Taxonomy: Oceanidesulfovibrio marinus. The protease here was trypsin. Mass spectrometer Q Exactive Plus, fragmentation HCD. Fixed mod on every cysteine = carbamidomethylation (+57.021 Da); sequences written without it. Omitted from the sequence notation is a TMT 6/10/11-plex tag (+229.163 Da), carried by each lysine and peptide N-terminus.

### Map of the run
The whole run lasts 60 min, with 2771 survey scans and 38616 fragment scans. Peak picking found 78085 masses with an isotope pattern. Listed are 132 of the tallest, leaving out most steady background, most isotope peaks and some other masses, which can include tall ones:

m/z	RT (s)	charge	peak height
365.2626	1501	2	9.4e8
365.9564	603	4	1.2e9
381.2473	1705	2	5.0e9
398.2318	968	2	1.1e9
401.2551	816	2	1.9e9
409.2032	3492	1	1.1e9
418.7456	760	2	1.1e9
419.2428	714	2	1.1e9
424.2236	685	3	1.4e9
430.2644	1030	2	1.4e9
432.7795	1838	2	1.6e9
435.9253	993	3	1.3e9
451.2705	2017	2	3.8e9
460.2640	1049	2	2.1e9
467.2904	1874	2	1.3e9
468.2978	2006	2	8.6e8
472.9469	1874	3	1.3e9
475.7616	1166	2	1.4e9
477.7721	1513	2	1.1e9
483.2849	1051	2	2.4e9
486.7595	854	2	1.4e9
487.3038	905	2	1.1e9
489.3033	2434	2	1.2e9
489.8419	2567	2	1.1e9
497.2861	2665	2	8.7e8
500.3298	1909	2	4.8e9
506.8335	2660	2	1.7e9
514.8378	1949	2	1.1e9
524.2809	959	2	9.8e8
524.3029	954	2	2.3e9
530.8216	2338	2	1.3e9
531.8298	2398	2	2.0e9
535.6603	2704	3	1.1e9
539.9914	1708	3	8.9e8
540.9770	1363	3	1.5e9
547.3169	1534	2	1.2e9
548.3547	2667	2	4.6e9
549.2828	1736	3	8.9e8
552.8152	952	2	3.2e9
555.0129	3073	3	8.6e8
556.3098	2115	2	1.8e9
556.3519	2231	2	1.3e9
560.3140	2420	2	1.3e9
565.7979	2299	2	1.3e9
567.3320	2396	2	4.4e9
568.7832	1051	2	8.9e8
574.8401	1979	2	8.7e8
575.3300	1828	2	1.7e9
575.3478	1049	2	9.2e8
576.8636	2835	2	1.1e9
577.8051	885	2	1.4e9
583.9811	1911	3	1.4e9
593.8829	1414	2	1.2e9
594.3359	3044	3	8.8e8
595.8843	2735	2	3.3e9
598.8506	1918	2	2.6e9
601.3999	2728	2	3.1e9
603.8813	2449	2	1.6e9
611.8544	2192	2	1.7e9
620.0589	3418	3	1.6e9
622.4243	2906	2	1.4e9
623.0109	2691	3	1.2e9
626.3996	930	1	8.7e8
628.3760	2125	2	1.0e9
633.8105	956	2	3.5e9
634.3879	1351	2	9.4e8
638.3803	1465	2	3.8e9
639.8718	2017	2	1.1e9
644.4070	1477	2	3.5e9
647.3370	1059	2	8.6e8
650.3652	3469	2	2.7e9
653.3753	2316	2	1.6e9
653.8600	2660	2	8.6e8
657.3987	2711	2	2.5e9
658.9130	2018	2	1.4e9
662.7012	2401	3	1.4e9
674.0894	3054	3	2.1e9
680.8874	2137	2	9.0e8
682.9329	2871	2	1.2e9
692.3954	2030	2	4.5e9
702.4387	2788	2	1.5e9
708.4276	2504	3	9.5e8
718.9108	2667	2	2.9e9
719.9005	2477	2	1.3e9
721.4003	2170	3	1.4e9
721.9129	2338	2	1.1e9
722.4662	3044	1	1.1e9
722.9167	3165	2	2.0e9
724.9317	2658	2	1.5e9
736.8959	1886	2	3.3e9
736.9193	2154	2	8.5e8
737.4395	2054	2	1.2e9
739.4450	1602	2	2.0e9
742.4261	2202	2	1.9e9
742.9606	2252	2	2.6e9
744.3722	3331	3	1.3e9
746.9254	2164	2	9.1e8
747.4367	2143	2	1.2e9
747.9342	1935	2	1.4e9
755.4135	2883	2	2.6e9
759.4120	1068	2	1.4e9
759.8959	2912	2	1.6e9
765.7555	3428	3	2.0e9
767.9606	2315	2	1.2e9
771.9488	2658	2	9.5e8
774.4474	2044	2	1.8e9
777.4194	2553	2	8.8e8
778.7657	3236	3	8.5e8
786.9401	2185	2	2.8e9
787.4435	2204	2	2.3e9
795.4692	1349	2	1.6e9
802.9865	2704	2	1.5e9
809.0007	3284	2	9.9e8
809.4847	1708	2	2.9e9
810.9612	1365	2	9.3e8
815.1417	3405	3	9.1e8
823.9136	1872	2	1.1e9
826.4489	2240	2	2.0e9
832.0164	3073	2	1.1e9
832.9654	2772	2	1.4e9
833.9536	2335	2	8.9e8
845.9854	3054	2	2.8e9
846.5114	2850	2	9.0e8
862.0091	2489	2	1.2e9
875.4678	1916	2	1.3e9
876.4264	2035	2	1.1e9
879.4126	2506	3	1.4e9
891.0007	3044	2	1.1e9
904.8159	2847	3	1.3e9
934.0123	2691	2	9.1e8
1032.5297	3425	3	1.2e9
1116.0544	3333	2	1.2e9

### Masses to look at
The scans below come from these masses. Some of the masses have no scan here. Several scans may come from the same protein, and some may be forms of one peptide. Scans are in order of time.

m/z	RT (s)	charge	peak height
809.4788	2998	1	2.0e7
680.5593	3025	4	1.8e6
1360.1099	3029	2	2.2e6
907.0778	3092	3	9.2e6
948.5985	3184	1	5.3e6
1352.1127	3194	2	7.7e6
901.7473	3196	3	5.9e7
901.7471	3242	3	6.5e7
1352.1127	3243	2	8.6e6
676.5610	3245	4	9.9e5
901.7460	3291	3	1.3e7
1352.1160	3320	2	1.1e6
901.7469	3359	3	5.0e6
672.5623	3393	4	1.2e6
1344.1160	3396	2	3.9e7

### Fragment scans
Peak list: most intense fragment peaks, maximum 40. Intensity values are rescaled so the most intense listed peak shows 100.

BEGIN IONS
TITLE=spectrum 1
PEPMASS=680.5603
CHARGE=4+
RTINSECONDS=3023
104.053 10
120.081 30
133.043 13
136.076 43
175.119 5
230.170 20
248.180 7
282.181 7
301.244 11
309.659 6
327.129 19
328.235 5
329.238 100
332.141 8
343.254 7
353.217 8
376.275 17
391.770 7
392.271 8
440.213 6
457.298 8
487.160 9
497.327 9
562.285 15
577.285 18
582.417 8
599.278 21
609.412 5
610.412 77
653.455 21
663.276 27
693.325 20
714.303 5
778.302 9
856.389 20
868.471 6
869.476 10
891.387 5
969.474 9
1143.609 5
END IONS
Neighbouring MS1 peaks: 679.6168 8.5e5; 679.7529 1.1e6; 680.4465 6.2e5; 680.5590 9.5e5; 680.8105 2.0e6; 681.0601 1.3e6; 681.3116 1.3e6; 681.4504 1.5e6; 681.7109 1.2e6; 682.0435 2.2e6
Possible sequences:
1. TACMYICPNDLM(ox)ILDPDEM(ox)R (good)
Protein: Adenylyl-sulfate reductase subunit beta (aprB, A0A6P1ZM66)
Fragment matches: y1 at 175.119 | y5 at 663.276 | y5²⁺ at 332.141 | y6 at 778.302 | y7 at 891.387 | b3 at 562.285 | b4 at 693.325 | b5 at 856.389 | b6 at 969.474 | y5-CH4SO at 599.278 | y6-CH4SO at 714.303 | int PND at 327.129 | int PNDL at 440.213 | int CPND at 487.160 | immonium M at 104.053 | immonium C(cam) at 133.043 | immonium Y at 136.076 | tag ion at 230.170

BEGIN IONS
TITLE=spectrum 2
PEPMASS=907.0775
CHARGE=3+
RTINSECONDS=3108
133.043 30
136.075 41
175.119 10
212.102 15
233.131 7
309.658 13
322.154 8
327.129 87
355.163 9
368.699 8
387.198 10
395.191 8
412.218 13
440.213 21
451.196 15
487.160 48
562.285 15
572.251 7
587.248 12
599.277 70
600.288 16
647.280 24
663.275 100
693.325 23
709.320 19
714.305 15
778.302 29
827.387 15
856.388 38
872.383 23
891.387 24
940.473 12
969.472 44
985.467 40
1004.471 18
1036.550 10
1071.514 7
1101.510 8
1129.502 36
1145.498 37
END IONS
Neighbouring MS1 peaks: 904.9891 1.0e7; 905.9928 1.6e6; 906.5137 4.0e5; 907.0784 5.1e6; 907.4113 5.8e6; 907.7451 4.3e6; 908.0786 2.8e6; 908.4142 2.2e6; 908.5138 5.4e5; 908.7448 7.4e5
Same neutral mass as scan 1, in a different charge state. A modification may sit on another residue here, which would move the fragments between the two sites. The peaks in common include that scan's b3, y1, y5, y6 and y7.
Possible sequences:
1. TACM(ox)YICPNDLMILDPDEM(ox)R (tentative)
2. TACMYICPNDLM(ox)ILDPDEM(ox)R (tentative)
The fragments leave the site open.
Protein: Adenylyl-sulfate reductase subunit beta (aprB, A0A6P1ZM66)
Fragment matches, assuming the first: y1 at 175.119 | y2 at 322.154 | y3 at 451.196 | y5 at 663.275 | y6 at 778.302 | y7 at 891.387 | y8 at 1004.471 | b3 at 562.285 | b4 at 709.320 | b5 at 872.383 | b6 at 985.467 | b7 at 1145.498 | y3-CH4SO at 387.198 | y5-CH4SO at 599.277 | y6-CH4SO at 714.305 | y7-CH4SO at 827.387 | y8-CH4SO at 940.473 | y9-CH4SO at 1071.514 | int PND at 327.129 | int PNDL at 440.213 | int CPND at 487.160 | immonium C(cam) at 133.043 | immonium Y at 136.075

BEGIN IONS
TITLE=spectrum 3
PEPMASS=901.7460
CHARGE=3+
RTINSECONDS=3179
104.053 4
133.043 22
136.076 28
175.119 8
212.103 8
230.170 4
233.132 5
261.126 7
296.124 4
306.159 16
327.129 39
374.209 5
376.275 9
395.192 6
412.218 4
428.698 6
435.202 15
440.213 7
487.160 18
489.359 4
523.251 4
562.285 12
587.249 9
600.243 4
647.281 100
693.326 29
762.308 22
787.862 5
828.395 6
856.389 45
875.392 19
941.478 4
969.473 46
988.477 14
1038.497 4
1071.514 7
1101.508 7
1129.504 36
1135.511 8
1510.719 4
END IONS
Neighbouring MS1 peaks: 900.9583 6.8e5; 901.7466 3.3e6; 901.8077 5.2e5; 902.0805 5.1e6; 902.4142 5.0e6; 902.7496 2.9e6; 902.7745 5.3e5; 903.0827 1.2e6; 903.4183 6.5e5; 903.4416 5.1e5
Against scan 1, this peptide measures about 16.00 Da lighter. Shared peaks include scan 1's b3, b4, b5, b6 and y1. Shifted by that mass: scan 1's y5 to 647.281, y6 to 762.308, y7 to 875.392.
Possible sequences:
1. TACMYICPNDLM(ox)ILDPDEMR (firm)
Protein: Adenylyl-sulfate reductase subunit beta (aprB, A0A6P1ZM66)
Fragment matches: y1 at 175.119 | y2 at 306.159 | y3 at 435.202 | y5 at 647.281 | y6 at 762.308 | y7 at 875.392 | y8 at 988.477 | y9 at 1135.511 | y13²⁺ at 787.862 | b3 at 562.285 | b4 at 693.326 | b5 at 856.389 | b6 at 969.473 | b7 at 1129.504 | y9-CH4SO at 1071.514 | y13-CH4SO at 1510.719 | a5 at 828.395 | a6 at 941.478 | a7 at 1101.508 | int PN at 212.103 | int LM(ox)-CO at 233.132 | int LM(ox) at 261.126 | int PND at 327.129 | int LM(ox)I at 374.209 | int PNDL at 440.213 | int CPND at 487.160 | int PNDLM(ox) at 587.249 | immonium M at 104.053 | immonium C(cam) at 133.043 | immonium Y at 136.076 | tag ion at 230.170

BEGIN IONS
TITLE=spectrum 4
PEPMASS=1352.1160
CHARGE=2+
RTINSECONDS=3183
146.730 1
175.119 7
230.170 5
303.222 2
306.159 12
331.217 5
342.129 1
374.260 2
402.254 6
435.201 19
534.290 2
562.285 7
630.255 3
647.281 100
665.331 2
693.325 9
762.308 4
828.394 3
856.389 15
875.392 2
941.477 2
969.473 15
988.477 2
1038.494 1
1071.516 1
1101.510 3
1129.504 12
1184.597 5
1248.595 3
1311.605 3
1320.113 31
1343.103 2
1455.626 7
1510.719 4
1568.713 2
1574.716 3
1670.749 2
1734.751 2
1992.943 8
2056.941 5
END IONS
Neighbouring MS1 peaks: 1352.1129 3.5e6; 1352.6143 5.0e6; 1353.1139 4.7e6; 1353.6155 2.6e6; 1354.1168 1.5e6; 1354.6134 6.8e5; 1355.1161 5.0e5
Same neutral mass as scan 3, in a different charge state and at about the same time. Recurring here: scan 3's b7, y1, y2, y3, y5, y6, y7 and y8.
Possible sequences:
1. TACMYICPNDLM(ox)ILDPDEMR (firm)
Protein: Adenylyl-sulfate reductase subunit beta (aprB, A0A6P1ZM66)
Fragment matches: y1 at 175.119 | y2 at 306.159 | y3 at 435.201 | y5 at 647.281 | y6 at 762.308 | y7 at 875.392 | y8 at 988.477 | y10 at 1248.595 | y13 at 1574.716 | y14 at 1734.751 | b1 at 331.217 | b2 at 402.254 | b3 at 562.285 | b4 at 693.325 | b5 at 856.389 | b6 at 969.473 | b7 at 1129.504 | b10 at 1455.626 | b11 at 1568.713 | b15 at 2056.941 | y5-NH3 at 630.255 | y9-CH4SO at 1071.516 | y10-CH4SO at 1184.597 | y13-CH4SO at 1510.719 | y14-CH4SO at 1670.749 | b15-CH4SO at 1992.943 | a1 at 303.222 | a2 at 374.260 | a3 at 534.290 | a4 at 665.331 | a5 at 828.394 | a6 at 941.477 | a7 at 1101.510 | precursor-CH4SO²⁺ at 1320.113 | precursor-H2O²⁺ at 1343.103 | int PDE at 342.129 | tag ion at 230.170

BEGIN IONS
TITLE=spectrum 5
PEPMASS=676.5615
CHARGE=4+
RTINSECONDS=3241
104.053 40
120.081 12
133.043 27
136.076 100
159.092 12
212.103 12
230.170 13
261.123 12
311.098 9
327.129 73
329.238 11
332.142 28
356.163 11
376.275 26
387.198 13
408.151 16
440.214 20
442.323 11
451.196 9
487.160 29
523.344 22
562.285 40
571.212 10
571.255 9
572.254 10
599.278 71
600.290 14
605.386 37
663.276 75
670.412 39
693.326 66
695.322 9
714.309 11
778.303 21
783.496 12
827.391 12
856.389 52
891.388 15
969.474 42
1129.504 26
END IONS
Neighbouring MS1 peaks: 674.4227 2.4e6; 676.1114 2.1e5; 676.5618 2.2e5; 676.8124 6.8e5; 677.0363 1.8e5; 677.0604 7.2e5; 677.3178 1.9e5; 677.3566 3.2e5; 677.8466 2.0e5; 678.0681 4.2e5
The same neutral mass as scan 4, in a different charge state. A modification may sit on another residue here, which would move the fragments between the two sites. Shared peaks include scan 4's b3, b4, b5, b6 and b7.
Possible sequences:
1. TACMYICPNDLMILDPDEM(ox)R (good)
Protein: Adenylyl-sulfate reductase subunit beta (aprB, A0A6P1ZM66)
Fragment matches: y3 at 451.196 | y5 at 663.276 | y5²⁺ at 332.142 | y6 at 778.303 | y7 at 891.388 | b3 at 562.285 | b4 at 693.326 | b5 at 856.389 | b6 at 969.474 | b7 at 1129.504 | y3-CH4SO at 387.198 | y5-CH4SO at 599.278 | y6-CH4SO at 714.309 | y7-CH4SO at 827.391 | int PN at 212.103 | int PND at 327.129 | int PNDL at 440.214 | int CPND at 487.160 | int PNDLM at 571.255 | immonium M at 104.053 | immonium C(cam) at 133.043 | immonium Y at 136.076 | tag ion at 230.170

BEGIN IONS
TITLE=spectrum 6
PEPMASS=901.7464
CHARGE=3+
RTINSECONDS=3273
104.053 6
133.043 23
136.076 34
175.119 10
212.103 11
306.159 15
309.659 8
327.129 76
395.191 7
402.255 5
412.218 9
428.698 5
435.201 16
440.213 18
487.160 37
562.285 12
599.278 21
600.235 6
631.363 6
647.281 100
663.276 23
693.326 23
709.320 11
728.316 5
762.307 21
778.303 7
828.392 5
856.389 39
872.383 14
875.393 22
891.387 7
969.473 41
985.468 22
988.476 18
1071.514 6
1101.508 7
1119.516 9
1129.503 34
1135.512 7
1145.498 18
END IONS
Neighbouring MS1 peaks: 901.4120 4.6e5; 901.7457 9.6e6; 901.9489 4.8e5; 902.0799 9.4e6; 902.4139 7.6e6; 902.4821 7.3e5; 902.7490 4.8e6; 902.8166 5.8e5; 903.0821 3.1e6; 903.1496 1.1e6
Same neutral mass as scan 4, at another charge, but 2 min later. Recurring here: scan 4's b7, y1, y2, y3, y5, y6, y7 and y8.
Possible sequences:
1. TACMYICPNDLM(ox)ILDPDEMR (firm)
Protein: Adenylyl-sulfate reductase subunit beta (aprB, A0A6P1ZM66)
Fragment matches: y1 at 175.119 | y2 at 306.159 | y3 at 435.201 | y5 at 647.281 | y6 at 762.307 | y7 at 875.393 | y8 at 988.476 | y9 at 1135.512 | b2 at 402.255 | b3 at 562.285 | b4 at 693.326 | b5 at 856.389 | b6 at 969.473 | b7 at 1129.503 | y9-CH4SO at 1071.514 | a5 at 828.392 | a7 at 1101.508 | int PN at 212.103 | int PND at 327.129 | int PNDL at 440.213 | int CPND at 487.160 | immonium M at 104.053 | immonium C(cam) at 133.043 | immonium Y at 136.076

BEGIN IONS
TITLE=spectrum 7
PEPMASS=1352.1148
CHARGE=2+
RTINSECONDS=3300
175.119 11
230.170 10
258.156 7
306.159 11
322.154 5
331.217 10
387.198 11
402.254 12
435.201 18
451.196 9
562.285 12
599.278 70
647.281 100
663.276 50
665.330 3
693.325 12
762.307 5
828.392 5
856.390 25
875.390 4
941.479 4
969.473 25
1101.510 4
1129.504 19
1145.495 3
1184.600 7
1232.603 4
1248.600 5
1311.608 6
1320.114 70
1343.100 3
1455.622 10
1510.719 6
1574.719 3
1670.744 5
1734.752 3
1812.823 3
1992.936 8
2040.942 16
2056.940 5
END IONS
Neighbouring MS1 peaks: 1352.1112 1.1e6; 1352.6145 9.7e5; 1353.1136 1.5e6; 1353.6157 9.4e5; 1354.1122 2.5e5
The same neutral mass as scan 3, in a different charge state, but 2 min later. The peaks in common include scan 3's b6, b7, y1, y2, y3, y5, y6 and y7.
Possible sequences:
1. TACMYICPNDLM(ox)ILDPDEMR (firm)
Protein: Adenylyl-sulfate reductase subunit beta (aprB, A0A6P1ZM66)
Fragment matches: y1 at 175.119 | y2 at 306.159 | y3 at 435.201 | y5 at 647.281 | y6 at 762.307 | y7 at 875.390 | y10 at 1248.600 | y13 at 1574.719 | y14 at 1734.752 | b1 at 331.217 | b2 at 402.254 | b3 at 562.285 | b4 at 693.325 | b5 at 856.390 | b6 at 969.473 | b7 at 1129.504 | b10 at 1455.622 | b15 at 2056.940 | y10-CH4SO at 1184.600 | y13-CH4SO at 1510.719 | y14-CH4SO at 1670.744 | b15-CH4SO at 1992.936 | a4 at 665.330 | a5 at 828.392 | a6 at 941.479 | a7 at 1101.510 | precursor-CH4SO²⁺ at 1320.114 | precursor-H2O²⁺ at 1343.100 | tag ion at 230.170

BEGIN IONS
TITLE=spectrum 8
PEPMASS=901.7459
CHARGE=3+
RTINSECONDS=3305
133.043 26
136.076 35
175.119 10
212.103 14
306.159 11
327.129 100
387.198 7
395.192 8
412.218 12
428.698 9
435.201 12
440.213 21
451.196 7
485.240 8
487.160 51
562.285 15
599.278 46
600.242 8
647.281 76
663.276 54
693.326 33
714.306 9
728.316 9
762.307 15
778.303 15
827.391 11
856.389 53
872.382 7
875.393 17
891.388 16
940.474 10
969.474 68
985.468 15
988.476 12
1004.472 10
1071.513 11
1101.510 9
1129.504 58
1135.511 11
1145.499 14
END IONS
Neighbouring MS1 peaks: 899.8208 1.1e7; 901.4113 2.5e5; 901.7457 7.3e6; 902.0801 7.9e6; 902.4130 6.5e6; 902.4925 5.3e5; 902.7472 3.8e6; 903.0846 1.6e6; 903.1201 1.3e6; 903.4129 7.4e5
Same precursor as scan 3, but 2 min later. The peaks in common include that scan's y1, y2, y3, y5, y6, y7, y8 and y9.
Possible sequences:
1. TACMYICPNDLM(ox)ILDPDEMR (good)
2. TACMYICPNDLMILDPDEM(ox)R (speculative)
The fragments leave the site open.
Protein: Adenylyl-sulfate reductase subunit beta (aprB, A0A6P1ZM66)
Fragment matches, assuming the first: y1 at 175.119 | y2 at 306.159 | y3 at 435.201 | y5 at 647.281 | y6 at 762.307 | y7 at 875.393 | y8 at 988.476 | y9 at 1135.511 | b3 at 562.285 | b4 at 693.326 | b5 at 856.389 | b6 at 969.474 | b7 at 1129.504 | y9-CH4SO at 1071.513 | a7 at 1101.510 | int PN at 212.103 | int PND at 327.129 | int PNDL at 440.213 | int CPND at 487.160 | immonium C(cam) at 133.043 | immonium Y at 136.076

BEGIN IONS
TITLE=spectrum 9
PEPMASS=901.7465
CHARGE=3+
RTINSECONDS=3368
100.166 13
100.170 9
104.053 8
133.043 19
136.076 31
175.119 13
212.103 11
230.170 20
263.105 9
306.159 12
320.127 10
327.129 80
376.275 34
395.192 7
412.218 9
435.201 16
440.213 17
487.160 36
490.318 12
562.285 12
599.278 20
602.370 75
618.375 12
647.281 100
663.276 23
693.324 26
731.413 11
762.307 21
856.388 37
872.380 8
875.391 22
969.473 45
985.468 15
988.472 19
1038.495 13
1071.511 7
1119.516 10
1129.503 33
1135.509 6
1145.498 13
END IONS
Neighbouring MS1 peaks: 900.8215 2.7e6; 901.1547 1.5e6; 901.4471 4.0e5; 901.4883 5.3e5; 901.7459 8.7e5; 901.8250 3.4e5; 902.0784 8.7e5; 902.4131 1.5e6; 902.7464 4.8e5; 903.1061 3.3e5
Same neutral mass as scan 4, at another charge, but 3 min later. Recurring here: scan 4's b7, y1, y2, y3, y5, y6, y7 and y8.
Possible sequences:
1. TACMYICPNDLM(ox)ILDPDEMR (firm)
Protein: Adenylyl-sulfate reductase subunit beta (aprB, A0A6P1ZM66)
Fragment matches: y1 at 175.119 | y2 at 306.159 | y3 at 435.201 | y5 at 647.281 | y6 at 762.307 | y7 at 875.391 | y8 at 988.472 | y9 at 1135.509 | b3 at 562.285 | b4 at 693.324 | b5 at 856.388 | b6 at 969.473 | b7 at 1129.503 | y9-CH4SO at 1071.511 | int PN at 212.103 | int PND at 327.129 | int PNDL at 440.213 | int CPND at 487.160 | immonium M at 104.053 | immonium C(cam) at 133.043 | immonium Y at 136.076 | tag ion at 230.170

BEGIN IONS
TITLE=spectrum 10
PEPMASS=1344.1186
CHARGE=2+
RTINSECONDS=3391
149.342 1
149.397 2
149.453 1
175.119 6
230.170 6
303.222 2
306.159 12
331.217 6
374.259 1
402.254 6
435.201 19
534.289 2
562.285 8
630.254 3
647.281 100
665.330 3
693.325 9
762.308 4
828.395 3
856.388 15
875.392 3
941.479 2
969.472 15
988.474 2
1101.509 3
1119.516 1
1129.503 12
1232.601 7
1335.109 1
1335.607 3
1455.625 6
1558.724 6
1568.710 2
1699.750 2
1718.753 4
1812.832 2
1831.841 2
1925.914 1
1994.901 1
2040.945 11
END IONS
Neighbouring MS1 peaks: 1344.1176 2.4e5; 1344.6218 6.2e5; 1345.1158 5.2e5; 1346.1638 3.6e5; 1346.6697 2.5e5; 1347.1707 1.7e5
Relative to scan 7, the neutral mass is about 15.99 Da lighter. Recurring here: scan 7's b7, b10, y1, y2, y3, y5, y6 and y7. Moved by the same mass: that scan's b15 to 2040.945, y10 to 1232.601, y13 to 1558.724, y14 to 1718.753.
Possible sequences:
1. TACMYICPNDLMILDPDEMR (firm)
Protein: Adenylyl-sulfate reductase subunit beta (aprB, A0A6P1ZM66)
Fragment matches: y1 at 175.119 | y2 at 306.159 | y3 at 435.201 | y5 at 647.281 | y6 at 762.308 | y7 at 875.392 | y8 at 988.474 | y9 at 1119.516 | y10 at 1232.601 | y13 at 1558.724 | y14 at 1718.753 | y15 at 1831.841 | y16 at 1994.901 | b1 at 331.217 | b2 at 402.254 | b3 at 562.285 | b4 at 693.325 | b5 at 856.388 | b6 at 969.472 | b7 at 1129.503 | b10 at 1455.625 | b11 at 1568.710 | b12 at 1699.750 | b13 at 1812.832 | b14 at 1925.914 | b15 at 2040.945 | y5-NH3 at 630.254 | y9-H2O at 1101.509 | a1 at 303.222 | a2 at 374.259 | a3 at 534.289 | a4 at 665.330 | a5 at 828.395 | a6 at 941.479 | precursor-H2O²⁺ at 1335.109 | precursor-NH3²⁺ at 1335.607 | tag ion at 230.170

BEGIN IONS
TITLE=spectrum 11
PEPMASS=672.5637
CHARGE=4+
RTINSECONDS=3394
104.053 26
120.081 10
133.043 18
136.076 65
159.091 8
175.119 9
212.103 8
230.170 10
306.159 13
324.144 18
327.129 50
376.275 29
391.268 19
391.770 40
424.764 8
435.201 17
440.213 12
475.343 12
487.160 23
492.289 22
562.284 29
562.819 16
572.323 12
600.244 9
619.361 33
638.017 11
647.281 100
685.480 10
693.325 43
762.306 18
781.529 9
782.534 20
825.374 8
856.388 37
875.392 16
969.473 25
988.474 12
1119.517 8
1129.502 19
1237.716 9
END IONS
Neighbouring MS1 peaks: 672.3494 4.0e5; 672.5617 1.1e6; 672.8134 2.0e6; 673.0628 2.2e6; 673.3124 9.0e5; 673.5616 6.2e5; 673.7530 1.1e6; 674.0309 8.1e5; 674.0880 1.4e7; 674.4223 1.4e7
The same neutral mass as scan 10, in a different charge state and at about the same time. The peaks in common include that scan's y1, y2, y3, y5, y6, y7, y8 and y9.
Possible sequences:
1. TACMYICPNDLMILDPDEMR (firm)
Protein: Adenylyl-sulfate reductase subunit beta (aprB, A0A6P1ZM66)
Fragment matches: y1 at 175.119 | y2 at 306.159 | y3 at 435.201 | y5 at 647.281 | y5²⁺ at 324.144 | y6 at 762.306 | y7 at 875.392 | y8 at 988.474 | y9 at 1119.517 | b3 at 562.284 | b4 at 693.325 | b5 at 856.388 | b6 at 969.473 | b7 at 1129.502 | int PN at 212.103 | int PND at 327.129 | int PNDL at 440.213 | int CPND at 487.160 | immonium M at 104.053 | immonium C(cam) at 133.043 | immonium Y at 136.076 | tag ion at 230.170

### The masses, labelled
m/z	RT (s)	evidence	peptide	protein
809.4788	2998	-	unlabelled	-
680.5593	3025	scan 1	TACMYICPNDLM(ox)ILDPDEM(ox)R	aprB
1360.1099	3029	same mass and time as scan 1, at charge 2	TACMYICPNDLM(ox)ILDPDEM(ox)R	aprB
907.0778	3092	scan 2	TACM(ox)YICPNDLMILDPDEM(ox)R (site uncertain)	aprB
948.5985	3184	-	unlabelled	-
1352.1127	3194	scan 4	TACMYICPNDLM(ox)ILDPDEMR	aprB
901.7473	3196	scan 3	TACMYICPNDLM(ox)ILDPDEMR	aprB
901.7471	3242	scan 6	TACMYICPNDLM(ox)ILDPDEMR	aprB
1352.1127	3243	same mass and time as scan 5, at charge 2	TACMYICPNDLMILDPDEM(ox)R	aprB
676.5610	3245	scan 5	TACMYICPNDLMILDPDEM(ox)R	aprB
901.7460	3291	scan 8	TACMYICPNDLM(ox)ILDPDEMR (site uncertain)	aprB
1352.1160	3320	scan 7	TACMYICPNDLM(ox)ILDPDEMR	aprB
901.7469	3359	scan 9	TACMYICPNDLM(ox)ILDPDEMR	aprB
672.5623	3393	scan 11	TACMYICPNDLMILDPDEMR	aprB
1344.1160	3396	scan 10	TACMYICPNDLMILDPDEMR	aprB